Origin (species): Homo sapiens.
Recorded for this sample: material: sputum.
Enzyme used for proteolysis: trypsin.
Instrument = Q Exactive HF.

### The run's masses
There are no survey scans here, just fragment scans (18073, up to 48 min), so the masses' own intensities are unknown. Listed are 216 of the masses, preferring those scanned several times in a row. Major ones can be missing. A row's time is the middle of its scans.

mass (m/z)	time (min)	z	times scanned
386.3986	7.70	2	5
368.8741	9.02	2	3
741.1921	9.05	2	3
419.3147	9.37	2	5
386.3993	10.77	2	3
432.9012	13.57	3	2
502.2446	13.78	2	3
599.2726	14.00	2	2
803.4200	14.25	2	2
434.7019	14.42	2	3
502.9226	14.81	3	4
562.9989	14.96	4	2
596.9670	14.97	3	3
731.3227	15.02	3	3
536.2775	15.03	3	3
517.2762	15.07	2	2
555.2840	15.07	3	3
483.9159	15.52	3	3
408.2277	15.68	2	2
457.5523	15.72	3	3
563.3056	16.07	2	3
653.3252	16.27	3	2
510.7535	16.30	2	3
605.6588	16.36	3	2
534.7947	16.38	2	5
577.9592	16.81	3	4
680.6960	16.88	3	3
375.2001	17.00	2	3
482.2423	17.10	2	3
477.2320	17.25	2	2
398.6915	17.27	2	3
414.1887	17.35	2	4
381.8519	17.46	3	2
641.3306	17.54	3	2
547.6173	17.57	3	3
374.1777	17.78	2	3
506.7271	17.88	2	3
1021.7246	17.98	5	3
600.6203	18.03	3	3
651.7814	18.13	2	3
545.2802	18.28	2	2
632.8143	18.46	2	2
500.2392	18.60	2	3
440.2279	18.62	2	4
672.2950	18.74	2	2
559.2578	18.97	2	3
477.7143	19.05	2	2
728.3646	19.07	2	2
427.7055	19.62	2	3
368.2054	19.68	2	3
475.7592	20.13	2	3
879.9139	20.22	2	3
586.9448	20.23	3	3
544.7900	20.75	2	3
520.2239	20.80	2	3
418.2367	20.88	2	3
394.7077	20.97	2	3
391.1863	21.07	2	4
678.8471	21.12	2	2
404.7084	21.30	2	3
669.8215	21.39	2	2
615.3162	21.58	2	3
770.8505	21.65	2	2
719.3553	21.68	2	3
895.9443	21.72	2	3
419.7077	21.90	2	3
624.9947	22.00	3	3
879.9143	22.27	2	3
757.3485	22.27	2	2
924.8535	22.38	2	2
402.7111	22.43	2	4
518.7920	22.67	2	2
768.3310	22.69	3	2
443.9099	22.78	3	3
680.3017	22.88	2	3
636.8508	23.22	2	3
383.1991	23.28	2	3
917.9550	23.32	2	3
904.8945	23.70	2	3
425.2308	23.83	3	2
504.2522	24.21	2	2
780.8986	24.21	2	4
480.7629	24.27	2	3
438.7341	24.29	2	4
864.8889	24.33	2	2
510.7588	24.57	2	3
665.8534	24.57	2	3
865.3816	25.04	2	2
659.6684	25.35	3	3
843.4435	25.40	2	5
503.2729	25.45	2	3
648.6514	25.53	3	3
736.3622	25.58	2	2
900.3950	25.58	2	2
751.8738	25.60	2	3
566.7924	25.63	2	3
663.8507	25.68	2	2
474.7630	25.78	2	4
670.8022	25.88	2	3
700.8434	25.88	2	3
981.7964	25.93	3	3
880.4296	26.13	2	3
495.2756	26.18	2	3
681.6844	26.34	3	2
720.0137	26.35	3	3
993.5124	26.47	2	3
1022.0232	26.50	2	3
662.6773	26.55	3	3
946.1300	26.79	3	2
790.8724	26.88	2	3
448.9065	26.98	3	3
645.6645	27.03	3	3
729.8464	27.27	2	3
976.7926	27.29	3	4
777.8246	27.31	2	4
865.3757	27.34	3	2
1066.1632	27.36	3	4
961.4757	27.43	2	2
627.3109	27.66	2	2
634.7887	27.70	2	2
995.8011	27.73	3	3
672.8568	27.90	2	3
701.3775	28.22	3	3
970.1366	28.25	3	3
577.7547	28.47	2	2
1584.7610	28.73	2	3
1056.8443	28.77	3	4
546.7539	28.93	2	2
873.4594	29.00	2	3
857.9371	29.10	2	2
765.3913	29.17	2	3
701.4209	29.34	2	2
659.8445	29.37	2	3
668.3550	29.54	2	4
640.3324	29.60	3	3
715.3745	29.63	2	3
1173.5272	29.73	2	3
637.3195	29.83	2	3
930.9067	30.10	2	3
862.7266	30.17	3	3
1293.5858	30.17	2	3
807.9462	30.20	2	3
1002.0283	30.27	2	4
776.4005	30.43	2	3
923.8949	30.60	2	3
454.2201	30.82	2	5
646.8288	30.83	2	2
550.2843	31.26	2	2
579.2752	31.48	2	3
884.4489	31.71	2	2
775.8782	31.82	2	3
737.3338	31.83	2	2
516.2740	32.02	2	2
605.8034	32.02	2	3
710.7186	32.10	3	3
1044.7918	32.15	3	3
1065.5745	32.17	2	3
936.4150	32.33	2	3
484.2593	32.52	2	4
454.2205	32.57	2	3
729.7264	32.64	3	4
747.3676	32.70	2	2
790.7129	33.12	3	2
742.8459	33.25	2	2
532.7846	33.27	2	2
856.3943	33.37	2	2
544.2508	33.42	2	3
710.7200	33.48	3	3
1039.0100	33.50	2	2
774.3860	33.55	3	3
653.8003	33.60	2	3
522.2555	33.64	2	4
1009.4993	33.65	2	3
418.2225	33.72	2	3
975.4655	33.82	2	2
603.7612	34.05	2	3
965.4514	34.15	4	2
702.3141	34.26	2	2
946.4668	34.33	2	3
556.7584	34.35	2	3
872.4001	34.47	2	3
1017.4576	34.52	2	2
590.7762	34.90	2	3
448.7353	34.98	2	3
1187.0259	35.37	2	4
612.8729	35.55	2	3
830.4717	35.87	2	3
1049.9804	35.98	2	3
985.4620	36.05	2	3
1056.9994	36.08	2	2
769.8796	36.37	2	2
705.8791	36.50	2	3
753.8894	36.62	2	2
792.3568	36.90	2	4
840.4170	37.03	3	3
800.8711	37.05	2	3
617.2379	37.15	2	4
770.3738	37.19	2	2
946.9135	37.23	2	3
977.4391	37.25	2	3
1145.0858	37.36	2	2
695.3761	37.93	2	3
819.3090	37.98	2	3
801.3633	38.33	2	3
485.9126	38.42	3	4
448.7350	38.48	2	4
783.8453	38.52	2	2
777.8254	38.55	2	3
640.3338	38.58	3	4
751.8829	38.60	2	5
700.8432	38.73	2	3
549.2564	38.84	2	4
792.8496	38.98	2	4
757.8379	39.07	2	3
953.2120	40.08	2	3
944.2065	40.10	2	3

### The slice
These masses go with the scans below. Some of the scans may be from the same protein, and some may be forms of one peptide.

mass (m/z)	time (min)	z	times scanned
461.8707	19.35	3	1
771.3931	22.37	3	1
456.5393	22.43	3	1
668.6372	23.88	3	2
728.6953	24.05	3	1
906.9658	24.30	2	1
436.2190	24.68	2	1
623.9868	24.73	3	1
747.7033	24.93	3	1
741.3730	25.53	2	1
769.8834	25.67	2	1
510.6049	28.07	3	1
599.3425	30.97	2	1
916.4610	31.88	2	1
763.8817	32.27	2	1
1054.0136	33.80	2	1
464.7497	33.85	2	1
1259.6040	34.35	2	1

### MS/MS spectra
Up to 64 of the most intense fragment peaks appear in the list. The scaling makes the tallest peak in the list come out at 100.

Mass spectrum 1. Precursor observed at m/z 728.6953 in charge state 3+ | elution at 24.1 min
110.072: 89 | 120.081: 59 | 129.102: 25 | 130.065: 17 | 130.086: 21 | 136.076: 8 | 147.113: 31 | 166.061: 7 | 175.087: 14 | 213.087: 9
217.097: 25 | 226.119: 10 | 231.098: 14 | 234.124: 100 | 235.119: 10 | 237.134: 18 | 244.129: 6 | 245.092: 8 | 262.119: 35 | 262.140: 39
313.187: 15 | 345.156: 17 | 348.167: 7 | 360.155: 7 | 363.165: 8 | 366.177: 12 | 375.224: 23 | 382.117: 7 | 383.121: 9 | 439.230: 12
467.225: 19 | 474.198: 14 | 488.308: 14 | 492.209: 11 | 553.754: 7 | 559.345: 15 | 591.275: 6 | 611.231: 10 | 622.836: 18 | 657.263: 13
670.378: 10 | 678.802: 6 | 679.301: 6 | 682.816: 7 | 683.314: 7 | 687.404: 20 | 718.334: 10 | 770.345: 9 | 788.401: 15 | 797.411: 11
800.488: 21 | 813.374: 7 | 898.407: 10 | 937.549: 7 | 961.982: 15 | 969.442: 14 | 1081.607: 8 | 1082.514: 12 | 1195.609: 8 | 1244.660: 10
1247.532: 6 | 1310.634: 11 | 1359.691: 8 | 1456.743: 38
Sequences that fit:
1. NFTEVHPDYGSHIQALLDK 0.99
Protein: Catalase (CAT, P04040)
Explained peaks:
110.072: 89 "H immonium" | 120.081: 59 "F immonium" | 129.102: 25 "y1-H2O" | 130.065: 17 "none" | 130.086: 21 "y1-NH3" | 136.076: 8 "Y immonium" | 147.113: 31 "y1" | 166.061: 7 "none" | 175.087: 14 "none" | 213.087: 9 "PD internal"
217.097: 25 "none" | 226.119: 10 "none" | 231.098: 14 "TE internal" | 234.124: 100 "a2" | 235.119: 10 "HP internal" | 237.134: 18 "VH internal" | 244.129: 6 "y2-H2O" | 245.092: 8 "b2-NH3" | 262.119: 35 "b2" | 262.140: 39 "y2"
313.187: 15 "IQA internal" | 345.156: 17 "b3-H2O" | 348.167: 7 "EVH-H2O internal" | 360.155: 7 "none" | 363.165: 8 "b3" | 366.177: 12 "EVH internal" | 375.224: 23 "y3" | 382.117: 7 "none" | 383.121: 9 "none" | 439.230: 12 "none"
467.225: 19 "TEVH internal" | 474.198: 14 "b4-H2O" | 488.308: 14 "y4" | 492.209: 11 "b4" | 553.754: 7 "none" | 559.345: 15 "y5" | 591.275: 6 "b5" | 611.231: 10 "none" | 622.836: 18 "y11++" | 657.263: 13 "PDYGSH internal"
670.378: 10 "y6-NH3" | 678.802: 6 "none" | 679.301: 6 "none" | 682.816: 7 "none" | 683.314: 7 "none" | 687.404: 20 "y6" | 718.334: 10 "none" | 770.345: 9 "none" | 788.401: 15 "y14-H2O++" | 797.411: 11 "y14++"
800.488: 21 "y7" | 813.374: 7 "b14++" | 898.407: 10 "none" | 937.549: 7 "y8" | 961.982: 15 "b17++" | 969.442: 14 "none" | 1081.607: 8 "y10" | 1082.514: 12 "none" | 1195.609: 8 "none" | 1244.660: 10 "y11"
1247.532: 6 "b11" | 1310.634: 11 "none" | 1359.691: 8 "y12" | 1456.743: 38 "y13"

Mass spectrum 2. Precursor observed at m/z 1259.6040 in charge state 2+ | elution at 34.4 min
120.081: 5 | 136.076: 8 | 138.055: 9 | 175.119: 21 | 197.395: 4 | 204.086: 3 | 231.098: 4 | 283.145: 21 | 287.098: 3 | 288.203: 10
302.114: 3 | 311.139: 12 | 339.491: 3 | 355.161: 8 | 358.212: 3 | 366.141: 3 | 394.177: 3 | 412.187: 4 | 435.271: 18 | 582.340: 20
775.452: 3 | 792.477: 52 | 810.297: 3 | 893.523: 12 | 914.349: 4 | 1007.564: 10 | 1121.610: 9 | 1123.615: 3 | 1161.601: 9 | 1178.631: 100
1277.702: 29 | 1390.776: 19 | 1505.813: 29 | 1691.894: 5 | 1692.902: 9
Sequences that fit:
1. FYTEDGNWDLVGNNTPIFFIR 0.99
Protein: Catalase (CAT, P04040)
Explained peaks:
120.081: 5 "F immonium" | 136.076: 8 "Y immonium" | 138.055: 9 "none" | 175.119: 21 "y1" | 197.395: 4 "none" | 204.086: 3 "none" | 231.098: 4 "TE internal" | 283.145: 21 "a2" | 287.098: 3 "DGN internal" | 288.203: 10 "y2"
302.114: 3 "WD internal" | 311.139: 12 "b2" | 339.491: 3 "none" | 355.161: 8 "none" | 358.212: 3 "PIF internal" | 366.141: 3 "none" | 394.177: 3 "b3-H2O" | 412.187: 4 "b3" | 435.271: 18 "y3" | 582.340: 20 "y4"
775.452: 3 "y6-NH3" | 792.477: 52 "y6" | 810.297: 3 "b7-NH3" | 893.523: 12 "y7" | 914.349: 4 "none" | 1007.564: 10 "y8" | 1121.610: 9 "y9" | 1123.615: 3 "none" | 1161.601: 9 "y10-NH3" | 1178.631: 100 "y10"
1277.702: 29 "y11" | 1390.776: 19 "y12" | 1505.813: 29 "y13" | 1691.894: 5 "y14" | 1692.902: 9 "y14 isotope"

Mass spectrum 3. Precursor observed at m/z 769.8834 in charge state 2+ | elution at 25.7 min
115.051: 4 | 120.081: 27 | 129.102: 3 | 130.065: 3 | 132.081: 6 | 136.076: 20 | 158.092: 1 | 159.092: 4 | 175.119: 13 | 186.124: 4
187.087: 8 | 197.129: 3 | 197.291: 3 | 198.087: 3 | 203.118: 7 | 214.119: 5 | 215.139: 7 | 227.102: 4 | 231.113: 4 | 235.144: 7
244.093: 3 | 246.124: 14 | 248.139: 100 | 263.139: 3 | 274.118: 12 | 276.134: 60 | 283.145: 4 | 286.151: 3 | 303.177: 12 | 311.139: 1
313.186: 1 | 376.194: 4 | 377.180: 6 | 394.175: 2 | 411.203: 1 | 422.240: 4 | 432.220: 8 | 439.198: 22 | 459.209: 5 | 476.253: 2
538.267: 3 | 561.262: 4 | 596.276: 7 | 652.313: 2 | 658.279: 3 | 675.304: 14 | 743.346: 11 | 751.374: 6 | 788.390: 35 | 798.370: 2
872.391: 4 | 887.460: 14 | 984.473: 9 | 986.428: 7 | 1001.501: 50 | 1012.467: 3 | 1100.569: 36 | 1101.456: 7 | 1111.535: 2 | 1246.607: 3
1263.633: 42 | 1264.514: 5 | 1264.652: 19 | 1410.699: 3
Sequences that fit:
1. [Carbamidomethyl]-AFYVNVLNEEQR 0.80
Protein: Catalase (CAT, P04040), if the peptide is right
Explained peaks:
115.051: 4 "none" | 120.081: 27 "F immonium" | 129.102: 3 "none" | 130.065: 3 "none" | 132.081: 6 "none" | 136.076: 20 "Y immonium" | 158.092: 1 "y1-NH3" | 159.092: 4 "none" | 175.119: 13 "y1" | 186.124: 4 "VN-CO internal"
187.087: 8 "none" | 197.129: 3 "none" | 197.291: 3 "none" | 198.087: 3 "none" | 203.118: 7 "none" | 214.119: 5 "VN internal" | 215.139: 7 "none" | 227.102: 4 "none" | 231.113: 4 "none" | 235.144: 7 "YV-CO internal"
244.093: 3 "NE internal" | 246.124: 14 "none" | 248.139: 100 "a2" | 263.139: 3 "YV internal" | 274.118: 12 "none" | 276.134: 60 "b2" | 283.145: 4 "FY-CO internal" | 286.151: 3 "y2-NH3" | 303.177: 12 "y2" | 311.139: 1 "FY internal"
313.186: 1 "VNV internal" | 376.194: 4 "none" | 377.180: 6 "YVN internal" | 394.175: 2 "none" | 411.203: 1 "a3" | 422.240: 4 "none" | 432.220: 8 "y3" | 439.198: 22 "b3" | 459.209: 5 "none" | 476.253: 2 "YVNV internal"
538.267: 3 "b4" | 561.262: 4 "y4" | 596.276: 7 "none" | 652.313: 2 "b5" | 658.279: 3 "y5-NH3" | 675.304: 14 "y5" | 743.346: 11 "none" | 751.374: 6 "b6" | 788.390: 35 "y6" | 798.370: 2 "none"
872.391: 4 "none" | 887.460: 14 "y7" | 984.473: 9 "y8-NH3" | 986.428: 7 "none" | 1001.501: 50 "y8" | 1012.467: 3 "none" | 1100.569: 36 "y9" | 1101.456: 7 "none" | 1111.535: 2 "none" | 1246.607: 3 "y10-NH3"
1263.633: 42 "y10" | 1264.514: 5 "none" | 1264.652: 19 "none" | 1410.699: 3 "y11"

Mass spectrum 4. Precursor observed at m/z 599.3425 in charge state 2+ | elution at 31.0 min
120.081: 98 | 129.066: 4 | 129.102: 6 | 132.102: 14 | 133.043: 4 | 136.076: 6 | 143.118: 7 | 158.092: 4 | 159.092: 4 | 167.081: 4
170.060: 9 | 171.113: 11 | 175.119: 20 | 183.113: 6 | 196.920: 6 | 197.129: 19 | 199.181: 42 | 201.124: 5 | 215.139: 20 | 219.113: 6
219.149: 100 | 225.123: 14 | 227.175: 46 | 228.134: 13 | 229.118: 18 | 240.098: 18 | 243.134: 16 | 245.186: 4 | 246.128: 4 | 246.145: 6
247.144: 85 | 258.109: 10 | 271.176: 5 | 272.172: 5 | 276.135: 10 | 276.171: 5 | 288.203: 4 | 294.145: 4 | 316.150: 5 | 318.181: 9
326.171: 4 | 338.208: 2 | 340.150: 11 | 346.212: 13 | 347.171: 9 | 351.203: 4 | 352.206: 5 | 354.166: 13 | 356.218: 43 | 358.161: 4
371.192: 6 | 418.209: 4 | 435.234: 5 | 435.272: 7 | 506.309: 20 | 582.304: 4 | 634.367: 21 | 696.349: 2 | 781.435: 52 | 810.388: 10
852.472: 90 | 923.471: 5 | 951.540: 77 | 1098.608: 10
Sequences that fit:
1. VFVAFQAFLR 0.99
Protein: Pancreatic adenocarcinoma up-regulated factor (ZG16B, Q96DA0)
Explained peaks:
120.081: 98 "F immonium" | 129.066: 4 "none" | 129.102: 6 "none" | 132.102: 14 "none" | 133.043: 4 "none" | 136.076: 6 "none" | 143.118: 7 "VA-CO internal" | 158.092: 4 "y1-NH3" | 159.092: 4 "none" | 167.081: 4 "none"
170.060: 9 "none" | 171.113: 11 "VA internal" | 175.119: 20 "y1" | 183.113: 6 "none" | 196.920: 6 "none" | 197.129: 19 "none" | 199.181: 42 "none" | 201.124: 5 "none" | 215.139: 20 "none" | 219.113: 6 "AF internal"
219.149: 100 "a2" | 225.123: 14 "none" | 227.175: 46 "none" | 228.134: 13 "none" | 229.118: 18 "none" | 240.098: 18 "none" | 243.134: 16 "none" | 245.186: 4 "none" | 246.128: 4 "none" | 246.145: 6 "none"
247.144: 85 "b2" | 258.109: 10 "none" | 271.176: 5 "y2-NH3" | 272.172: 5 "none" | 276.135: 10 "FQ internal" | 276.171: 5 "none" | 288.203: 4 "y2" | 294.145: 4 "none" | 316.150: 5 "none" | 318.181: 9 "FVA internal"
326.171: 4 "none" | 338.208: 2 "none" | 340.150: 11 "none" | 346.212: 13 "b3" | 347.171: 9 "AFQ internal" | 351.203: 4 "none" | 352.206: 5 "none" | 354.166: 13 "none" | 356.218: 43 "none" | 358.161: 4 "none"
371.192: 6 "none" | 418.209: 4 "AFQA internal" | 435.234: 5 "none" | 435.272: 7 "y3" | 506.309: 20 "y4" | 582.304: 4 "none" | 634.367: 21 "y5" | 696.349: 2 "none" | 781.435: 52 "y6" | 810.388: 10 "none"
852.472: 90 "y7" | 923.471: 5 "none" | 951.540: 77 "y8" | 1098.608: 10 "y9"
Probable second peptide in the scan: SGTASVVC[Carbamidomethyl]LLNNFYPR (3+), giving y2 272.172, y3 435.234, y4 582.304, y5 696.349, y6 810.388, y7 923.471

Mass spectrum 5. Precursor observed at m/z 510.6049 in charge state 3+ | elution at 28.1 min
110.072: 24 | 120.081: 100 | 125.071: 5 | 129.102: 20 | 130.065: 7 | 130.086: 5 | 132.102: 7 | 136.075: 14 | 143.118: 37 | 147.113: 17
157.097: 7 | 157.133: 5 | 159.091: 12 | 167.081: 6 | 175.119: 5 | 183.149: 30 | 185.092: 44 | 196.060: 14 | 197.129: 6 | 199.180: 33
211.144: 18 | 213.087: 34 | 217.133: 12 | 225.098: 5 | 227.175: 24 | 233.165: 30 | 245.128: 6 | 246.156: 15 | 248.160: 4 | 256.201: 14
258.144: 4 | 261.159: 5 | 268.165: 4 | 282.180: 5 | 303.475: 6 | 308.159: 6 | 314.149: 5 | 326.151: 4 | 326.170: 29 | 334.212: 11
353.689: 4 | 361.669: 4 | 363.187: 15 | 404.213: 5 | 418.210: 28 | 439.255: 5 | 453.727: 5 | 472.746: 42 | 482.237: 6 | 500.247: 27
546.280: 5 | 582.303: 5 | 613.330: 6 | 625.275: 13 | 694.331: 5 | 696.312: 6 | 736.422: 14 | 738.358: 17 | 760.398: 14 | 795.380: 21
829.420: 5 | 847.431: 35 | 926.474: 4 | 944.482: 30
Sequences that fit:
1. DPILFPSFIHSQ[Deamidated]K 0.98
Protein: Catalase (CAT, P04040)
Explained peaks:
110.072: 24 "H immonium" | 120.081: 100 "F immonium" | 125.071: 5 "none" | 129.102: 20 "y1-H2O" | 130.065: 7 "none" | 130.086: 5 "y1-NH3" | 132.102: 7 "none" | 136.075: 14 "none" | 143.118: 37 "none" | 147.113: 17 "y1"
157.097: 7 "none" | 157.133: 5 "none" | 159.091: 12 "none" | 167.081: 6 "none" | 175.119: 5 "none" | 183.149: 30 "PI-CO internal" | 185.092: 44 "a2" | 196.060: 14 "none" | 197.129: 6 "none" | 199.180: 33 "IL-CO internal"
211.144: 18 "PI internal" | 213.087: 34 "b2" | 217.133: 12 "FP-CO internal" | 225.098: 5 "HS internal" | 227.175: 24 "IL internal" | 233.165: 30 "LF-CO internal" | 245.128: 6 "FP internal" | 246.156: 15 "none" | 248.160: 4 "none" | 256.201: 14 "none"
258.144: 4 "y2-H2O" | 261.159: 5 "LF internal" | 268.165: 4 "none" | 282.180: 5 "none" | 303.475: 6 "none" | 308.159: 6 "b3-H2O" | 314.149: 5 "none" | 326.151: 4 "none" | 326.170: 29 "b3" | 334.212: 11 "none"
353.689: 4 "none" | 361.669: 4 "none" | 363.187: 15 "y3" | 404.213: 5 "none" | 418.210: 28 "none" | 439.255: 5 "b4" | 453.727: 5 "none" | 472.746: 42 "y8++" | 482.237: 6 "y4-H2O" | 500.247: 27 "y4"
546.280: 5 "y9++" | 582.303: 5 "PSFIH internal" | 613.330: 6 "y5" | 625.275: 13 "none" | 694.331: 5 "none" | 696.312: 6 "none" | 736.422: 14 "none" | 738.358: 17 "none" | 760.398: 14 "y6" | 795.380: 21 "none"
829.420: 5 "y7-H2O" | 847.431: 35 "y7" | 926.474: 4 "y8-H2O" | 944.482: 30 "y8"

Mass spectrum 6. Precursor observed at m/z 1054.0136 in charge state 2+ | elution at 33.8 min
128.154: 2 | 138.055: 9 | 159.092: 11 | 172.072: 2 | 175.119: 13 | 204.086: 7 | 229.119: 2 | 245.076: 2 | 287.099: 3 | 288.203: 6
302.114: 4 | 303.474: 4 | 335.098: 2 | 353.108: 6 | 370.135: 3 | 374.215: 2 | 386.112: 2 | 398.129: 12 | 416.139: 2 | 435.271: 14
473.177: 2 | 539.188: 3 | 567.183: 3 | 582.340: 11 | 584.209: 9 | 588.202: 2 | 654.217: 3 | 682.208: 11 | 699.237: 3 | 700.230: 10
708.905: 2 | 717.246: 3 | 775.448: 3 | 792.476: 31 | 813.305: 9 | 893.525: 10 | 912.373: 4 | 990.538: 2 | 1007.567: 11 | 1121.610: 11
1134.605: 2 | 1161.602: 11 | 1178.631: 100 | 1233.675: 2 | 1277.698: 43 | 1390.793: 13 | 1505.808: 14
Relative to scan 2, the neutral mass is about 411.18 Da lighter. Recurring here: scan 2's y6, y7, y8, y9, y10, y11, y12 and y13.
Sequences that fit:
1. EDGNWDLVGNNTPIFFIR 0.99
Protein: Catalase (CAT, P04040)
Explained peaks:
128.154: 2 "none" | 138.055: 9 "none" | 159.092: 11 "W immonium" | 172.072: 2 "GN internal" | 175.119: 13 "y1" | 204.086: 7 "none" | 229.119: 2 "DL internal" | 245.076: 2 "b2" | 287.099: 3 "DGN internal" | 288.203: 6 "y2"
302.114: 4 "WD internal" | 303.474: 4 "none" | 335.098: 2 "none" | 353.108: 6 "none" | 370.135: 3 "none" | 374.215: 2 "none" | 386.112: 2 "none" | 398.129: 12 "b4-H2O" | 416.139: 2 "b4" | 435.271: 14 "y3"
473.177: 2 "DGNW internal" | 539.188: 3 "none" | 567.183: 3 "none" | 582.340: 11 "y4" | 584.209: 9 "b5-H2O" | 588.202: 2 "none" | 654.217: 3 "none" | 682.208: 11 "none" | 699.237: 3 "b6-H2O" | 700.230: 10 "none"
708.905: 2 "none" | 717.246: 3 "b6" | 775.448: 3 "y6-NH3" | 792.476: 31 "y6" | 813.305: 9 "b7-NH3" | 893.525: 10 "y7" | 912.373: 4 "b8-NH3" | 990.538: 2 "y8-NH3" | 1007.567: 11 "y8" | 1121.610: 11 "y9"
1134.605: 2 "none" | 1161.602: 11 "y10-NH3" | 1178.631: 100 "y10" | 1233.675: 2 "none" | 1277.698: 43 "y11" | 1390.793: 13 "y12" | 1505.808: 14 "y13"

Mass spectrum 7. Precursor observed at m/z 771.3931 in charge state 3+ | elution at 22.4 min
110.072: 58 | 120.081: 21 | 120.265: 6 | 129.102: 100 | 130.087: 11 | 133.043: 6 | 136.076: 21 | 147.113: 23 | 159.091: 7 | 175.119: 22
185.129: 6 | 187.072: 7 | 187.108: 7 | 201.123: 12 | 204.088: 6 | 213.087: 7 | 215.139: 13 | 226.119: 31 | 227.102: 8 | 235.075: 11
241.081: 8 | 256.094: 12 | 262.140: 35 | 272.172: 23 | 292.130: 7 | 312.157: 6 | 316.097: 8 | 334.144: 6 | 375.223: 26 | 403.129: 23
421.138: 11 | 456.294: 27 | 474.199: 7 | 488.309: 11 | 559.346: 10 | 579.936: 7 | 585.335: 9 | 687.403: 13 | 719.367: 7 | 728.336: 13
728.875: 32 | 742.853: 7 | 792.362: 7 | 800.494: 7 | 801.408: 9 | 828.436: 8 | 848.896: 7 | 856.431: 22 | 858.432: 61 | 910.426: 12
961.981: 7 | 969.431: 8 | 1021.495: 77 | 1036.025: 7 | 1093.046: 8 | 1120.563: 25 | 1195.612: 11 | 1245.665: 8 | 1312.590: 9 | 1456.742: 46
Relative to scan 1, the neutral mass is about 128.09 Da heavier. Shared peaks include that scan's y1, y2, y3, y4, y5, y6, y7 and y13. Moved by the same mass: that scan's b5 to 719.367 (b6 here).
Sequences that fit:
1. KNFTEVHPDYGSHIQALLDK 0.99
Protein: Catalase (CAT, P04040)
Explained peaks:
110.072: 58 "H immonium" | 120.081: 21 "F immonium" | 120.265: 6 "none" | 129.102: 100 "y1-H2O" | 130.087: 11 "y1-NH3" | 133.043: 6 "none" | 136.076: 21 "Y immonium" | 147.113: 23 "y1" | 159.091: 7 "none" | 175.119: 22 "none"
185.129: 6 "none" | 187.072: 7 "none" | 187.108: 7 "none" | 201.123: 12 "none" | 204.088: 6 "none" | 213.087: 7 "none" | 215.139: 13 "none" | 226.119: 31 "b2-NH3" | 227.102: 8 "none" | 235.075: 11 "none"
241.081: 8 "none" | 256.094: 12 "none" | 262.140: 35 "y2" | 272.172: 23 "none" | 292.130: 7 "none" | 312.157: 6 "none" | 316.097: 8 "none" | 334.144: 6 "none" | 375.223: 26 "y3" | 403.129: 23 "none"
421.138: 11 "none" | 456.294: 27 "none" | 474.199: 7 "none" | 488.309: 11 "y4" | 559.346: 10 "y5" | 579.936: 7 "none" | 585.335: 9 "none" | 687.403: 13 "y6" | 719.367: 7 "b6" | 728.336: 13 "none"
728.875: 32 "y13++" | 742.853: 7 "none" | 792.362: 7 "none" | 800.494: 7 "y7" | 801.408: 9 "none" | 828.436: 8 "a7" | 848.896: 7 "none" | 856.431: 22 "b7" | 858.432: 61 "none" | 910.426: 12 "none"
961.981: 7 "y17++" | 969.431: 8 "none" | 1021.495: 77 "none" | 1036.025: 7 "none" | 1093.046: 8 "none" | 1120.563: 25 "none" | 1195.612: 11 "none" | 1245.665: 8 "none" | 1312.590: 9 "none" | 1456.742: 46 "y13"

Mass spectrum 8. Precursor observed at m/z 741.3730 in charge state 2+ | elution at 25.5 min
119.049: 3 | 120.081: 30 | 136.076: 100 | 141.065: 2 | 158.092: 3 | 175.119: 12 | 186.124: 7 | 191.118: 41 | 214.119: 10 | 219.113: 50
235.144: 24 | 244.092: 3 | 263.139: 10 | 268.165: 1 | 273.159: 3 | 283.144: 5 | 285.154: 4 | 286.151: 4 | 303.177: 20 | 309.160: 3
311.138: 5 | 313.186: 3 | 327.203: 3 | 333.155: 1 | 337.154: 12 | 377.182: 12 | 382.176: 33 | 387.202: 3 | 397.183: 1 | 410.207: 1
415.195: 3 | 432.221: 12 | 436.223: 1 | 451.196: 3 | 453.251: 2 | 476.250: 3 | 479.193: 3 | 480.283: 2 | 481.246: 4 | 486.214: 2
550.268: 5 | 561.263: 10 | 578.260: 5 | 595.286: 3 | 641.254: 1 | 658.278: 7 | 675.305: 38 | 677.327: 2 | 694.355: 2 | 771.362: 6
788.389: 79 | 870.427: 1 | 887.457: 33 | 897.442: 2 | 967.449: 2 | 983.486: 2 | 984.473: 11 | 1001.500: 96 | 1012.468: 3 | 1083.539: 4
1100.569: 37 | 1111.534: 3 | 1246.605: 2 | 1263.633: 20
Sequences that fit:
1. AFYVNVLNEEQR 0.99
Protein: Catalase (CAT, P04040)
Explained peaks:
119.049: 3 "none" | 120.081: 30 "F immonium" | 136.076: 100 "Y immonium" | 141.065: 2 "none" | 158.092: 3 "y1-NH3" | 175.119: 12 "y1" | 186.124: 7 "VN-CO internal" | 191.118: 41 "a2" | 214.119: 10 "VN internal" | 219.113: 50 "b2"
235.144: 24 "YV-CO internal" | 244.092: 3 "NE internal" | 263.139: 10 "YV internal" | 268.165: 1 "none" | 273.159: 3 "none" | 283.144: 5 "FY-CO internal" | 285.154: 4 "none" | 286.151: 4 "y2-NH3" | 303.177: 20 "y2" | 309.160: 3 "none"
311.138: 5 "FY internal" | 313.186: 3 "VNV internal" | 327.203: 3 "NVL internal" | 333.155: 1 "none" | 337.154: 12 "none" | 377.182: 12 "YVN internal" | 382.176: 33 "b3" | 387.202: 3 "none" | 397.183: 1 "none" | 410.207: 1 "FYV internal"
415.195: 3 "y3-NH3" | 432.221: 12 "y3" | 436.223: 1 "none" | 451.196: 3 "none" | 453.251: 2 "a4" | 476.250: 3 "YVNV internal" | 479.193: 3 "none" | 480.283: 2 "none" | 481.246: 4 "b4" | 486.214: 2 "none"
550.268: 5 "none" | 561.263: 10 "y4" | 578.260: 5 "b5-NH3" | 595.286: 3 "b5" | 641.254: 1 "none" | 658.278: 7 "y5-NH3" | 675.305: 38 "y5" | 677.327: 2 "b6-NH3" | 694.355: 2 "b6" | 771.362: 6 "y6-NH3"
788.389: 79 "y6" | 870.427: 1 "y7-NH3" | 887.457: 33 "y7" | 897.442: 2 "none" | 967.449: 2 "none" | 983.486: 2 "y8-H2O" | 984.473: 11 "y8-NH3" | 1001.500: 96 "y8" | 1012.468: 3 "none" | 1083.539: 4 "y9-NH3"
1100.569: 37 "y9" | 1111.534: 3 "none" | 1246.605: 2 "y10-NH3" | 1263.633: 20 "y10"

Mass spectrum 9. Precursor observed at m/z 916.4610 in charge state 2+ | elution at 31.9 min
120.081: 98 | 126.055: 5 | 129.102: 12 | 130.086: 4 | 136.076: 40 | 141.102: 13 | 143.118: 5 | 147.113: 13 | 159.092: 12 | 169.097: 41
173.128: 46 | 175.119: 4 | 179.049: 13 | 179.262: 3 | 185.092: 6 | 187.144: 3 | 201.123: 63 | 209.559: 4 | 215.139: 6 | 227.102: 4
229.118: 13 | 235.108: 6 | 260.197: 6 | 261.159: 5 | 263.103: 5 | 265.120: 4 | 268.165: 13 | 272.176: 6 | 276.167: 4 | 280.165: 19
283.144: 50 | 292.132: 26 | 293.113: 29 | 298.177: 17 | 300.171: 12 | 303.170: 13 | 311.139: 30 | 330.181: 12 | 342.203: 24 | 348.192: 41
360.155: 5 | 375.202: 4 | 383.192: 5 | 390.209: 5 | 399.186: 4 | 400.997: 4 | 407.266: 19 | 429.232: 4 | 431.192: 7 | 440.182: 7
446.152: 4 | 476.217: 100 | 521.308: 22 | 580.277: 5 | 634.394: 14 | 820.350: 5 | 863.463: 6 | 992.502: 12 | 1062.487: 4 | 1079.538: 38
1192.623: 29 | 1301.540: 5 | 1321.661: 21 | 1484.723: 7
Sequences that fit:
1. SLFYELSENDLNFIK 0.99
Protein: Elongation factor 2 (EEF2, P13639)
Explained peaks:
120.081: 98 "F immonium" | 126.055: 5 "none" | 129.102: 12 "y1-H2O" | 130.086: 4 "y1-NH3" | 136.076: 40 "Y immonium" | 141.102: 13 "none" | 143.118: 5 "none" | 147.113: 13 "y1" | 159.092: 12 "none" | 169.097: 41 "none"
173.128: 46 "a2" | 175.119: 4 "none" | 179.049: 13 "none" | 179.262: 3 "none" | 185.092: 6 "none" | 187.144: 3 "none" | 201.123: 63 "b2" | 209.559: 4 "none" | 215.139: 6 "none" | 227.102: 4 "none"
229.118: 13 "DL internal" | 235.108: 6 "none" | 260.197: 6 "y2" | 261.159: 5 "LF internal" | 263.103: 5 "none" | 265.120: 4 "YE-CO internal" | 268.165: 13 "none" | 272.176: 6 "none" | 276.167: 4 "none" | 280.165: 19 "none"
283.144: 50 "FY-CO internal" | 292.132: 26 "none" | 293.113: 29 "YE internal" | 298.177: 17 "none" | 300.171: 12 "none" | 303.170: 13 "none" | 311.139: 30 "FY internal" | 330.181: 12 "b3-H2O" | 342.203: 24 "none" | 348.192: 41 "b3"
360.155: 5 "none" | 375.202: 4 "LNF internal" | 383.192: 5 "none" | 390.209: 5 "none" | 399.186: 4 "none" | 400.997: 4 "none" | 407.266: 19 "y3" | 429.232: 4 "none" | 431.192: 7 "none" | 440.182: 7 "FYE internal"
446.152: 4 "SEND internal" | 476.217: 100 "none" | 521.308: 22 "y4" | 580.277: 5 "none" | 634.394: 14 "y5" | 820.350: 5 "none" | 863.463: 6 "y7" | 992.502: 12 "y8" | 1062.487: 4 "none" | 1079.538: 38 "y9"
1192.623: 29 "y10" | 1301.540: 5 "none" | 1321.661: 21 "y11" | 1484.723: 7 "y12"

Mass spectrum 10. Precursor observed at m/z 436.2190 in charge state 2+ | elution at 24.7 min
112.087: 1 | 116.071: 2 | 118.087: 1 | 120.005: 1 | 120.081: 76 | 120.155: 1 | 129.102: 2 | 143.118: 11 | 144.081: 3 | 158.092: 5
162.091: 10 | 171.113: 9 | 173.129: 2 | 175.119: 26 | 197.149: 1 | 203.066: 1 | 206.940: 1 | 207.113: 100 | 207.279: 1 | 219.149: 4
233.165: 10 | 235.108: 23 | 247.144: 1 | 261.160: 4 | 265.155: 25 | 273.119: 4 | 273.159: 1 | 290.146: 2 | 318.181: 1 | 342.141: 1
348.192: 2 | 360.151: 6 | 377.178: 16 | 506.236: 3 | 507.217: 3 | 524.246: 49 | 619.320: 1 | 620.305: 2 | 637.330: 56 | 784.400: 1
Sequences that fit:
1. SFLFSDR 0.99
Protein: Catalase (CAT, P04040)
Explained peaks:
112.087: 1 "R-NH3 immonium" | 116.071: 2 "none" | 118.087: 1 "none" | 120.005: 1 "none" | 120.081: 76 "F immonium" | 120.155: 1 "none" | 129.102: 2 "none" | 143.118: 11 "none" | 144.081: 3 "none" | 158.092: 5 "y1-NH3"
162.091: 10 "none" | 171.113: 9 "none" | 173.129: 2 "none" | 175.119: 26 "y1" | 197.149: 1 "none" | 203.066: 1 "SD internal" | 206.940: 1 "none" | 207.113: 100 "a2" | 207.279: 1 "none" | 219.149: 4 "none"
233.165: 10 "FL-CO internal" | 235.108: 23 "b2" | 247.144: 1 "none" | 261.160: 4 "FL internal" | 265.155: 25 "none" | 273.119: 4 "y2-NH3" | 273.159: 1 "none" | 290.146: 2 "y2" | 318.181: 1 "none" | 342.141: 1 "none"
348.192: 2 "b3" | 360.151: 6 "y3-NH3" | 377.178: 16 "y3" | 506.236: 3 "y4-H2O" | 507.217: 3 "y4-NH3" | 524.246: 49 "y4" | 619.320: 1 "y5-H2O" | 620.305: 2 "y5-NH3" | 637.330: 56 "y5" | 784.400: 1 "y6"

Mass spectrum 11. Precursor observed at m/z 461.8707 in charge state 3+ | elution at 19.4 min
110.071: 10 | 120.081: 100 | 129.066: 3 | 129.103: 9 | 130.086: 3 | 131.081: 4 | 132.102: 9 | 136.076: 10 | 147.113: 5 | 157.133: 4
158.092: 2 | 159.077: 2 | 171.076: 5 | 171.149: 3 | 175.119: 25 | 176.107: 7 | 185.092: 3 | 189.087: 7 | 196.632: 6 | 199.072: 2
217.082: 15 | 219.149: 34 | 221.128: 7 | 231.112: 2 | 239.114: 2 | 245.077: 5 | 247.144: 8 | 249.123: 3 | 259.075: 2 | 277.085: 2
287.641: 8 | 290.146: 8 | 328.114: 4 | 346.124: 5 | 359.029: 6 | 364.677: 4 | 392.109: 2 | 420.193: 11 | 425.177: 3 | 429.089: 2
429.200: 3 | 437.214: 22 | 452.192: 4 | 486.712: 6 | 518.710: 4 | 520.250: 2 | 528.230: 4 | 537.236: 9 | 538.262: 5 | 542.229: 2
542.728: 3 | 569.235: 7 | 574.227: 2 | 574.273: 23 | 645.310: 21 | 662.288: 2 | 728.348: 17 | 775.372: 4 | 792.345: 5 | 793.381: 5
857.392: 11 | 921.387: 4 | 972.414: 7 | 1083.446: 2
Sequences that fit:
1. VFTDEM[Oxidation]AHFDR 0.99
Protein: Catalase (CAT, P04040)
Explained peaks:
110.071: 10 "H immonium" | 120.081: 100 "F immonium" | 129.066: 3 "none" | 129.103: 9 "none" | 130.086: 3 "none" | 131.081: 4 "none" | 132.102: 9 "none" | 136.076: 10 "none" | 147.113: 5 "none" | 157.133: 4 "none"
158.092: 2 "y1-NH3" | 159.077: 2 "none" | 171.076: 5 "none" | 171.149: 3 "none" | 175.119: 25 "y1" | 176.107: 7 "none" | 185.092: 3 "none" | 189.087: 7 "TD-CO internal" | 196.632: 6 "none" | 199.072: 2 "TD-H2O internal"
217.082: 15 "TD internal" | 219.149: 34 "a2" | 221.128: 7 "FT-CO internal" | 231.112: 2 "FT-H2O internal" | 239.114: 2 "none" | 245.077: 5 "DE internal" | 247.144: 8 "b2" | 249.123: 3 "FT internal" | 259.075: 2 "EM[Oxidation]-H2O internal" | 277.085: 2 "EM[Oxidation] internal"
287.641: 8 "y4++" | 290.146: 8 "y2" | 328.114: 4 "TDE-H2O internal" | 346.124: 5 "TDE internal" | 359.029: 6 "none" | 364.677: 4 "none" | 392.109: 2 "DEM[Oxidation] internal" | 420.193: 11 "none" | 425.177: 3 "none" | 429.089: 2 "none"
429.200: 3 "none" | 437.214: 22 "y3" | 452.192: 4 "y7-H2O++" | 486.712: 6 "y8-CH4SO++" | 518.710: 4 "y8++" | 520.250: 2 "none" | 528.230: 4 "none" | 537.236: 9 "y9-CH4SO++" | 538.262: 5 "none" | 542.229: 2 "none"
542.728: 3 "none" | 569.235: 7 "y9++" | 574.227: 2 "none" | 574.273: 23 "y4" | 645.310: 21 "y5" | 662.288: 2 "none" | 728.348: 17 "y6-CH4SO" | 775.372: 4 "none" | 792.345: 5 "y6" | 793.381: 5 "none"
857.392: 11 "y7-CH4SO" | 921.387: 4 "y7" | 972.414: 7 "y8-CH4SO" | 1083.446: 2 "none"

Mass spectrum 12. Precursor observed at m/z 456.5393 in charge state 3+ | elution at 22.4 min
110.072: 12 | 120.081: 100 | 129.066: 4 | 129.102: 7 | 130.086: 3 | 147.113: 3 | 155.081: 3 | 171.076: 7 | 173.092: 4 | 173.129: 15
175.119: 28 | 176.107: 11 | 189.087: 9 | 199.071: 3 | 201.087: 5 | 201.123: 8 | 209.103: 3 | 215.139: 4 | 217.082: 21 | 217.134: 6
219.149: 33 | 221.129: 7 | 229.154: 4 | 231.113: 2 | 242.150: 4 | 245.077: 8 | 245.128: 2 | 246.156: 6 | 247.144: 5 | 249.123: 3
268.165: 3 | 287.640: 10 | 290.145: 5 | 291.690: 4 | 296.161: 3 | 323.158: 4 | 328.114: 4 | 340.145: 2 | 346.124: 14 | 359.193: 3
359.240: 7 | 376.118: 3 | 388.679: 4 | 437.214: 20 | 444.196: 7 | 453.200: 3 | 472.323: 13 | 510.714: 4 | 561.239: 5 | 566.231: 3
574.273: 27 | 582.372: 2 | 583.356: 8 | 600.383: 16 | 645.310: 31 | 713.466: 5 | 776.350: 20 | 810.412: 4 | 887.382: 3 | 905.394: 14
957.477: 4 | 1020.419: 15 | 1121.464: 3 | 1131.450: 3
Compared with scan 11, this peptide measures about 15.99 Da lighter. Shared peaks include that scan's b2, y1, y2, y3, y4, y4++ and y5. Shifted by that mass, divided by the ion's charge: scan 11's y6 to 776.350, y7 to 905.394, y8++ to 510.714, y9++ to 561.239.
Sequences that fit:
1. VFTDEMAHFDR 0.99
Protein: Catalase (CAT, P04040)
Explained peaks:
110.072: 12 "H immonium" | 120.081: 100 "F immonium" | 129.066: 4 "none" | 129.102: 7 "none" | 130.086: 3 "none" | 147.113: 3 "none" | 155.081: 3 "none" | 171.076: 7 "none" | 173.092: 4 "none" | 173.129: 15 "none"
175.119: 28 "y1" | 176.107: 11 "none" | 189.087: 9 "TD-CO internal" | 199.071: 3 "TD-H2O internal" | 201.087: 5 "none" | 201.123: 8 "none" | 209.103: 3 "AH internal" | 215.139: 4 "none" | 217.082: 21 "TD internal" | 217.134: 6 "none"
219.149: 33 "a2" | 221.129: 7 "FT-CO internal" | 229.154: 4 "none" | 231.113: 2 "FT-H2O internal" | 242.150: 4 "none" | 245.077: 8 "DE internal" | 245.128: 2 "none" | 246.156: 6 "none" | 247.144: 5 "b2" | 249.123: 3 "FT internal"
268.165: 3 "none" | 287.640: 10 "y4++" | 290.145: 5 "y2" | 291.690: 4 "none" | 296.161: 3 "none" | 323.158: 4 "y5++" | 328.114: 4 "TDE-H2O internal" | 340.145: 2 "MAH internal" | 346.124: 14 "TDE internal" | 359.193: 3 "none"
359.240: 7 "none" | 376.118: 3 "DEM internal" | 388.679: 4 "y6++" | 437.214: 20 "y3" | 444.196: 7 "y7-H2O++" | 453.200: 3 "y7++" | 472.323: 13 "none" | 510.714: 4 "y8++" | 561.239: 5 "y9++" | 566.231: 3 "none"
574.273: 27 "y4" | 582.372: 2 "none" | 583.356: 8 "none" | 600.383: 16 "none" | 645.310: 31 "y5" | 713.466: 5 "none" | 776.350: 20 "y6" | 810.412: 4 "none" | 887.382: 3 "y7-H2O" | 905.394: 14 "y7"
957.477: 4 "none" | 1020.419: 15 "y8" | 1121.464: 3 "y9" | 1131.450: 3 "none"

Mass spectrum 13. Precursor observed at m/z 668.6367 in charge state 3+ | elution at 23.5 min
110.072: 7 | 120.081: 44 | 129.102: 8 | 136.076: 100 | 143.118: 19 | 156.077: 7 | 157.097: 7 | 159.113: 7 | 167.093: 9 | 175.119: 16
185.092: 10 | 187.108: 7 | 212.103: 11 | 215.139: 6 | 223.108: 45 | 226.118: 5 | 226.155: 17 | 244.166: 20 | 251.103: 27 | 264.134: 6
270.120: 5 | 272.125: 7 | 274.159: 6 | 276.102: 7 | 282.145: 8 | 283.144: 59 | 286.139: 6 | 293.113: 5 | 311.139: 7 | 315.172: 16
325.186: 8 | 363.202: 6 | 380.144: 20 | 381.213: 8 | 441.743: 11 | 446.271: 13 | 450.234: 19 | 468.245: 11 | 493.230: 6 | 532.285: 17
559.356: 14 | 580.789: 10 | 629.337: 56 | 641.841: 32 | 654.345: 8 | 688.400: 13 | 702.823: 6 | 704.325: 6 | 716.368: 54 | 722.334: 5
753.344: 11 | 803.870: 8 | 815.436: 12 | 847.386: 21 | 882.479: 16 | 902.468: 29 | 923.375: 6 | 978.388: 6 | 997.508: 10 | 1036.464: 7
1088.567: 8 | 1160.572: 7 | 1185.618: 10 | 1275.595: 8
Sequences that fit:
1. YFSTTEDYDH[Carbamidomethyl]EITGLR 0.90
Protein: Pancreatic adenocarcinoma up-regulated factor (ZG16B, Q96DA0)
Explained peaks:
110.072: 7 "H immonium" | 120.081: 44 "F immonium" | 129.102: 8 "none" | 136.076: 100 "Y immonium" | 143.118: 19 "none" | 156.077: 7 "none" | 157.097: 7 "none" | 159.113: 7 "none" | 167.093: 9 "none" | 175.119: 16 "y1"
185.092: 10 "none" | 187.108: 7 "none" | 212.103: 11 "none" | 215.139: 6 "none" | 223.108: 45 "none" | 226.118: 5 "none" | 226.155: 17 "none" | 244.166: 20 "none" | 251.103: 27 "none" | 264.134: 6 "none"
270.120: 5 "none" | 272.125: 7 "none" | 274.159: 6 "none" | 276.102: 7 "none" | 282.145: 8 "none" | 283.144: 59 "a2" | 286.139: 6 "none" | 293.113: 5 "none" | 311.139: 7 "b2" | 315.172: 16 "none"
325.186: 8 "none" | 363.202: 6 "none" | 380.144: 20 "none" | 381.213: 8 "none" | 441.743: 11 "y7++" | 446.271: 13 "y4" | 450.234: 19 "none" | 468.245: 11 "none" | 493.230: 6 "none" | 532.285: 17 "none"
559.356: 14 "y5" | 580.789: 10 "y9++" | 629.337: 56 "none" | 641.841: 32 "none" | 654.345: 8 "none" | 688.400: 13 "y6" | 702.823: 6 "y11++" | 704.325: 6 "none" | 716.368: 54 "none" | 722.334: 5 "none"
753.344: 11 "y12++" | 803.870: 8 "y13++" | 815.436: 12 "none" | 847.386: 21 "y14++" | 882.479: 16 "y7" | 902.468: 29 "none" | 923.375: 6 "none" | 978.388: 6 "none" | 997.508: 10 "y8" | 1036.464: 7 "none"
1088.567: 8 "none" | 1160.572: 7 "y9" | 1185.618: 10 "none" | 1275.595: 8 "y10"

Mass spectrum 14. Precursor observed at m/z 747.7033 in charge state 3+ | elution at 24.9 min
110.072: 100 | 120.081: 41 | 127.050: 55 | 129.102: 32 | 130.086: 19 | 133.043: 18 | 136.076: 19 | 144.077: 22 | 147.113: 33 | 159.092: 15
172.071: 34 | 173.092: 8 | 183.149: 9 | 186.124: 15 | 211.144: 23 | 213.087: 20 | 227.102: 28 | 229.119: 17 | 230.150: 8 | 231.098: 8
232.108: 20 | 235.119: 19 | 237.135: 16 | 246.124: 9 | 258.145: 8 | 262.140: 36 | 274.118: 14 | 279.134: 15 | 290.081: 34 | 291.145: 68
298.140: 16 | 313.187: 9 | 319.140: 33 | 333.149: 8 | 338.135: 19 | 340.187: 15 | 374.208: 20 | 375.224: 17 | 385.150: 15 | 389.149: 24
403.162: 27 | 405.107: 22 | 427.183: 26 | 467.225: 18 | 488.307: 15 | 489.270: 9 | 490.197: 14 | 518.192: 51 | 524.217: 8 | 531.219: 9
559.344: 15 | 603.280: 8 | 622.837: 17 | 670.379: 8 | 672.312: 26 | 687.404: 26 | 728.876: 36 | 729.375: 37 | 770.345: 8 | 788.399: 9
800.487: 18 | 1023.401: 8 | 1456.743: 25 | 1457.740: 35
Against scan 1, the neutral mass is about 57.02 Da heavier. Shared peaks include scan 1's y2, y3, y4, y5, y6, y7, y11++ and y13. Shifted by that mass: scan 1's b2 to 319.140.
Sequences that fit:
1. [Carbamidomethyl]-NFTEVHPDYGSHIQALLDK 0.90
Protein: Catalase (CAT, P04040)
Explained peaks:
110.072: 100 "H immonium" | 120.081: 41 "F immonium" | 127.050: 55 "none" | 129.102: 32 "y1-H2O" | 130.086: 19 "y1-NH3" | 133.043: 18 "none" | 136.076: 19 "Y immonium" | 144.077: 22 "a1" | 147.113: 33 "y1" | 159.092: 15 "none"
172.071: 34 "b1" | 173.092: 8 "none" | 183.149: 9 "none" | 186.124: 15 "none" | 211.144: 23 "none" | 213.087: 20 "PD internal" | 227.102: 28 "none" | 229.119: 17 "EV internal" | 230.150: 8 "none" | 231.098: 8 "TE internal"
232.108: 20 "none" | 235.119: 19 "HP internal" | 237.135: 16 "VH internal" | 246.124: 9 "none" | 258.145: 8 "none" | 262.140: 36 "y2" | 274.118: 14 "none" | 279.134: 15 "none" | 290.081: 34 "none" | 291.145: 68 "a2"
298.140: 16 "none" | 313.187: 9 "IQA internal" | 319.140: 33 "b2" | 333.149: 8 "none" | 338.135: 19 "none" | 340.187: 15 "none" | 374.208: 20 "none" | 375.224: 17 "y3" | 385.150: 15 "none" | 389.149: 24 "none"
403.162: 27 "b3-NH3" | 405.107: 22 "none" | 427.183: 26 "none" | 467.225: 18 "TEVH internal" | 488.307: 15 "y4" | 489.270: 9 "none" | 490.197: 14 "none" | 518.192: 51 "none" | 524.217: 8 "none" | 531.219: 9 "b4-H2O"
559.344: 15 "y5" | 603.280: 8 "none" | 622.837: 17 "y11++" | 670.379: 8 "y6-NH3" | 672.312: 26 "none" | 687.404: 26 "y6" | 728.876: 36 "y13++" | 729.375: 37 "y13++ isotope" | 770.345: 8 "none" | 788.399: 9 "y14-H2O++"
800.487: 18 "y7" | 1023.401: 8 "none" | 1456.743: 25 "y13" | 1457.740: 35 "y13 isotope"

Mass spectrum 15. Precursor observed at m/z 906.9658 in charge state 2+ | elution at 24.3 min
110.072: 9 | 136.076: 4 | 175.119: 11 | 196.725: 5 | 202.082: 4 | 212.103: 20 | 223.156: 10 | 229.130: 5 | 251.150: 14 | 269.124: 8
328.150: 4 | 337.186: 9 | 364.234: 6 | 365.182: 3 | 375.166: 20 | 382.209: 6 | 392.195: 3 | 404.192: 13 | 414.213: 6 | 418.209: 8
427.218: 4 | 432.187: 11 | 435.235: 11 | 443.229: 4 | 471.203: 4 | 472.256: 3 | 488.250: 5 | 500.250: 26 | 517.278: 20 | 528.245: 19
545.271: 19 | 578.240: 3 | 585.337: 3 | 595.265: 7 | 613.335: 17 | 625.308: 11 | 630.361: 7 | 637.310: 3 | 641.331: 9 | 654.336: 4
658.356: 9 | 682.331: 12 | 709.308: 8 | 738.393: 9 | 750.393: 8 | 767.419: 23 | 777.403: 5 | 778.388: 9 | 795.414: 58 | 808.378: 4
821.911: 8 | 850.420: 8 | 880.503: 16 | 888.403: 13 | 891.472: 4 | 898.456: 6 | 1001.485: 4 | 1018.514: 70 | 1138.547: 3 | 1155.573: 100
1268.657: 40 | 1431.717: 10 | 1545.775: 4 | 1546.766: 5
Sequences that fit:
1. LGPNYLHIPVNC[Carbamidomethyl]PYR 0.99
Protein: Catalase (CAT, P04040)
Explained peaks:
110.072: 9 "H immonium" | 136.076: 4 "Y immonium" | 175.119: 11 "y1" | 196.725: 5 "none" | 202.082: 4 "none" | 212.103: 20 "PN internal" | 223.156: 10 "LH-CO internal" | 229.130: 5 "none" | 251.150: 14 "LH internal" | 269.124: 8 "GPN internal"
328.150: 4 "none" | 337.186: 9 "none" | 364.234: 6 "LHI internal" | 365.182: 3 "b4-NH3" | 375.166: 20 "PNY internal" | 382.209: 6 "b4" | 392.195: 3 "none" | 404.192: 13 "none" | 414.213: 6 "YLH internal" | 418.209: 8 "y3-NH3"
427.218: 4 "none" | 432.187: 11 "GPNY internal" | 435.235: 11 "y3" | 443.229: 4 "none" | 471.203: 4 "PVNC[Carbamidomethyl] internal" | 472.256: 3 "none" | 488.250: 5 "PNYL internal" | 500.250: 26 "none" | 517.278: 20 "a5" | 528.245: 19 "b5-NH3"
545.271: 19 "b5" | 578.240: 3 "y4-NH3" | 585.337: 3 "none" | 595.265: 7 "y4" | 613.335: 17 "none" | 625.308: 11 "PNYLH internal" | 630.361: 7 "a6" | 637.310: 3 "none" | 641.331: 9 "b6-NH3" | 654.336: 4 "none"
658.356: 9 "b6" | 682.331: 12 "none" | 709.308: 8 "y5" | 738.393: 9 "PNYLHI internal" | 750.393: 8 "none" | 767.419: 23 "a7" | 777.403: 5 "b7-H2O" | 778.388: 9 "b7-NH3" | 795.414: 58 "b7" | 808.378: 4 "y6"
821.911: 8 "y13++" | 850.420: 8 "y14++" | 880.503: 16 "none" | 888.403: 13 "y7-NH3" | 891.472: 4 "b8-NH3" | 898.456: 6 "prec-NH3++" | 1001.485: 4 "y8-NH3" | 1018.514: 70 "y8" | 1138.547: 3 "y9-NH3" | 1155.573: 100 "y9"
1268.657: 40 "y10" | 1431.717: 10 "y11" | 1545.775: 4 "y12" | 1546.766: 5 "y12 isotope"

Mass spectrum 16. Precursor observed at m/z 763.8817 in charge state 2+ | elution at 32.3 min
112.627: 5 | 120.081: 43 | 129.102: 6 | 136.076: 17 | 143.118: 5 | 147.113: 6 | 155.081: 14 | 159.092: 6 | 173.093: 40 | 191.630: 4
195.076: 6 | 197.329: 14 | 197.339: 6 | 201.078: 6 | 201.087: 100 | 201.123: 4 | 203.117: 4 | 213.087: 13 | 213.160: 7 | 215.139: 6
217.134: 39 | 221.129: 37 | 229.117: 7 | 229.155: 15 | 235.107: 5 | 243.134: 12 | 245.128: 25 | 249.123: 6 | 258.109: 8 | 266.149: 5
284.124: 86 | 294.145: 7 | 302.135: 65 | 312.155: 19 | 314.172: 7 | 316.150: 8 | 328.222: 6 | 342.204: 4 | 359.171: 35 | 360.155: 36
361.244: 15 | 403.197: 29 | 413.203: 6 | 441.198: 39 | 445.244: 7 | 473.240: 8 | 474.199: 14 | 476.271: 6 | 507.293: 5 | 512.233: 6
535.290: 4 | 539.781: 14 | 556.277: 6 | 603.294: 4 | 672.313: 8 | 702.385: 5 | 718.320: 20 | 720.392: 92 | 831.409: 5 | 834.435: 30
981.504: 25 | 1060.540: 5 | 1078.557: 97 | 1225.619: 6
Sequences that fit:
1. AETFPFNPFDLTK 0.99
Protein: Catalase (CAT, P04040)
Explained peaks:
112.627: 5 "none" | 120.081: 43 "F immonium" | 129.102: 6 "y1-H2O" | 136.076: 17 "none" | 143.118: 5 "none" | 147.113: 6 "y1" | 155.081: 14 "none" | 159.092: 6 "none" | 173.093: 40 "a2" | 191.630: 4 "none"
195.076: 6 "none" | 197.329: 14 "none" | 197.339: 6 "none" | 201.078: 6 "none" | 201.087: 100 "b2" | 201.123: 4 "DL-CO internal" | 203.117: 4 "none" | 213.087: 13 "none" | 213.160: 7 "none" | 215.139: 6 "LT internal"
217.134: 39 "FP-CO internal" | 221.129: 37 "TF-CO internal" | 229.117: 7 "DL internal" | 229.155: 15 "none" | 235.107: 5 "none" | 243.134: 12 "none" | 245.128: 25 "FP internal" | 249.123: 6 "TF internal" | 258.109: 8 "none" | 266.149: 5 "none"
284.124: 86 "b3-H2O" | 294.145: 7 "none" | 302.135: 65 "b3" | 312.155: 19 "none" | 314.172: 7 "none" | 316.150: 8 "none" | 328.222: 6 "none" | 342.204: 4 "none" | 359.171: 35 "PFN internal" | 360.155: 36 "PFD internal"
361.244: 15 "y3" | 403.197: 29 "none" | 413.203: 6 "none" | 441.198: 39 "none" | 445.244: 7 "none" | 473.240: 8 "PFDL internal" | 474.199: 14 "NPFD internal" | 476.271: 6 "y4" | 507.293: 5 "none" | 512.233: 6 "none"
535.290: 4 "none" | 539.781: 14 "y9++" | 556.277: 6 "none" | 603.294: 4 "PFNPF internal" | 672.313: 8 "none" | 702.385: 5 "y6-H2O" | 718.320: 20 "PFNPFD internal" | 720.392: 92 "y6" | 831.409: 5 "none" | 834.435: 30 "y7"
981.504: 25 "y8" | 1060.540: 5 "y9-H2O" | 1078.557: 97 "y9" | 1225.619: 6 "y10"

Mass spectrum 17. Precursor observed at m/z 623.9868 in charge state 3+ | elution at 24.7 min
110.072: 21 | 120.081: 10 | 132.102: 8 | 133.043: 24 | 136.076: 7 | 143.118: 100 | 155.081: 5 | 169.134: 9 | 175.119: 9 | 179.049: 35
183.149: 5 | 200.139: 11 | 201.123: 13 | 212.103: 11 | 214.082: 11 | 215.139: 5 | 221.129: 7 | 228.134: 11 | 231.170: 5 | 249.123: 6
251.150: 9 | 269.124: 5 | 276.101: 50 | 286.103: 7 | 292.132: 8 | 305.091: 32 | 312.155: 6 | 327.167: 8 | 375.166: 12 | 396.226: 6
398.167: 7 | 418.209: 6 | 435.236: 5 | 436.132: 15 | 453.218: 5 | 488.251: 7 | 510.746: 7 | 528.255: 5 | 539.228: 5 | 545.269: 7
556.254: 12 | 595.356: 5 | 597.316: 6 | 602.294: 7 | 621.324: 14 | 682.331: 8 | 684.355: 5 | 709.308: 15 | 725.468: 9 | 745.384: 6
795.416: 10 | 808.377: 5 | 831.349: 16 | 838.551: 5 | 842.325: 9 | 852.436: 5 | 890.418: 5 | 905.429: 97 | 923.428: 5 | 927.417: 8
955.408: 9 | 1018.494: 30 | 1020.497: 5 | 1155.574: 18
Compared with scan 15, the neutral mass is about 57.02 Da heavier. Recurring here: that scan's y1, y3, y5, y6 and y9. Shifted by that mass: scan 15's b5 to 602.294, b7 to 852.436.
Sequences that fit:
1. [Carbamidomethyl]-LGPNYLHIPVNC[Carbamidomethyl]PYR 0.65
Protein: Catalase (CAT, P04040), if the peptide is right
Explained peaks:
110.072: 21 "H immonium" | 120.081: 10 "none" | 132.102: 8 "none" | 133.043: 24 "C(cam) immonium" | 136.076: 7 "Y immonium" | 143.118: 100 "a1" | 155.081: 5 "GP internal" | 169.134: 9 "none" | 175.119: 9 "y1" | 179.049: 35 "none"
183.149: 5 "none" | 200.139: 11 "a2" | 201.123: 13 "none" | 212.103: 11 "PN internal" | 214.082: 11 "none" | 215.139: 5 "none" | 221.129: 7 "none" | 228.134: 11 "b2" | 231.170: 5 "none" | 249.123: 6 "none"
251.150: 9 "LH internal" | 269.124: 5 "GPN internal" | 276.101: 50 "none" | 286.103: 7 "none" | 292.132: 8 "none" | 305.091: 32 "none" | 312.155: 6 "none" | 327.167: 8 "none" | 375.166: 12 "PNY internal" | 396.226: 6 "none"
398.167: 7 "none" | 418.209: 6 "y3-NH3" | 435.236: 5 "y3" | 436.132: 15 "none" | 453.218: 5 "y7++" | 488.251: 7 "PNYL internal" | 510.746: 7 "none" | 528.255: 5 "NYLH internal" | 539.228: 5 "none" | 545.269: 7 "none"
556.254: 12 "none" | 595.356: 5 "none" | 597.316: 6 "none" | 602.294: 7 "b5" | 621.324: 14 "none" | 682.331: 8 "none" | 684.355: 5 "none" | 709.308: 15 "y5" | 725.468: 9 "none" | 745.384: 6 "none"
795.416: 10 "none" | 808.377: 5 "y6" | 831.349: 16 "none" | 838.551: 5 "none" | 842.325: 9 "none" | 852.436: 5 "b7" | 890.418: 5 "none" | 905.429: 97 "y7" | 923.428: 5 "none" | 927.417: 8 "none"
955.408: 9 "none" | 1018.494: 30 "none" | 1020.497: 5 "none" | 1155.574: 18 "y9"

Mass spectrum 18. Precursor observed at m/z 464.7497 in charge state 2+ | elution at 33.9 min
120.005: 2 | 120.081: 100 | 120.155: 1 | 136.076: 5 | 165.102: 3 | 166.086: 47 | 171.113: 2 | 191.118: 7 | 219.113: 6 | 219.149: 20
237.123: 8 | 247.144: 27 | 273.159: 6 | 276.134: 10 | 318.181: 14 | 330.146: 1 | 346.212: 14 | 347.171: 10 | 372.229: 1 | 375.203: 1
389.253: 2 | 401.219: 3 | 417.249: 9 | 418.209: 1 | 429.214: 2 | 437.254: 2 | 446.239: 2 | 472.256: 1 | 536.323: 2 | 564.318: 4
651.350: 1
Compared with scan 4, this peptide measures about 269.19 Da lighter. Shared peaks include scan 4's b2 and b3. Moved by the same mass: that scan's y3 to 166.086 (y1 here), y4 to 237.123 (y2 here).
Sequences that fit:
1. VFVAFQAF 0.99
Protein: Pancreatic adenocarcinoma up-regulated factor (ZG16B, Q96DA0)
Explained peaks:
120.005: 2 "none" | 120.081: 100 "F immonium" | 120.155: 1 "none" | 136.076: 5 "none" | 165.102: 3 "none" | 166.086: 47 "y1" | 171.113: 2 "VA internal" | 191.118: 7 "none" | 219.113: 6 "y2-H2O" | 219.149: 20 "a2"
237.123: 8 "y2" | 247.144: 27 "b2" | 273.159: 6 "none" | 276.134: 10 "FQ internal" | 318.181: 14 "FVA internal" | 330.146: 1 "none" | 346.212: 14 "b3" | 347.171: 10 "y3-H2O" | 372.229: 1 "none" | 375.203: 1 "none"
389.253: 2 "a4" | 401.219: 3 "none" | 417.249: 9 "b4" | 418.209: 1 "AFQA internal" | 429.214: 2 "none" | 437.254: 2 "none" | 446.239: 2 "VAFQ internal" | 472.256: 1 "none" | 536.323: 2 "a5" | 564.318: 4 "b5"
651.350: 1 "none"

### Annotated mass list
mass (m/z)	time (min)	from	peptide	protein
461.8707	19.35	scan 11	VFTDEM[Oxidation]AHFDR	CAT
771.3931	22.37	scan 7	KNFTEVHPDYGSHIQALLDK	CAT
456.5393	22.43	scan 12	VFTDEMAHFDR	CAT
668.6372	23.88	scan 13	YFSTTEDYDH[Carbamidomethyl]EITGLR	ZG16B
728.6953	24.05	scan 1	NFTEVHPDYGSHIQALLDK	CAT
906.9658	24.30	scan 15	LGPNYLHIPVNC[Carbamidomethyl]PYR	CAT
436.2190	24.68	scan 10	SFLFSDR	CAT
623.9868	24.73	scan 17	[Carbamidomethyl]-LGPNYLHIPVNC[Carbamidomethyl]PYR (uncertain)	CAT, if the peptide is right
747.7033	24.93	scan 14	[Carbamidomethyl]-NFTEVHPDYGSHIQALLDK	CAT
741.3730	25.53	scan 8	AFYVNVLNEEQR	CAT
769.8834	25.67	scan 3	[Carbamidomethyl]-AFYVNVLNEEQR (uncertain)	CAT, if the peptide is right
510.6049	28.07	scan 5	DPILFPSFIHSQ[Deamidated]K	CAT
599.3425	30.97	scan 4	VFVAFQAFLR	ZG16B
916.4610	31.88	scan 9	SLFYELSENDLNFIK	EEF2
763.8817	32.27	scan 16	AETFPFNPFDLTK	CAT
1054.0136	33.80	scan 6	EDGNWDLVGNNTPIFFIR	CAT
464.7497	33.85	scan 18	VFVAFQAF	ZG16B
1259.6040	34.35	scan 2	FYTEDGNWDLVGNNTPIFFIR	CAT

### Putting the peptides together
- Scans 1, 2, 5, 6, 7, 8, 10, 11, 12, 14, 15 and 16: 10 peptides of Catalase (CAT, P04040). These scans cover residues 56-66, 136-169, 197-203, 289-301, 366-380, 445-456 and 480-499 of its 527 residues. Scans 3 and 17 may belong here too.
- Scans 4, 13 and 18: 3 peptides of Pancreatic adenocarcinoma up-regulated factor (ZG16B, Q96DA0). These scans cover residues 27-42 and 86-95 of its 172 residues.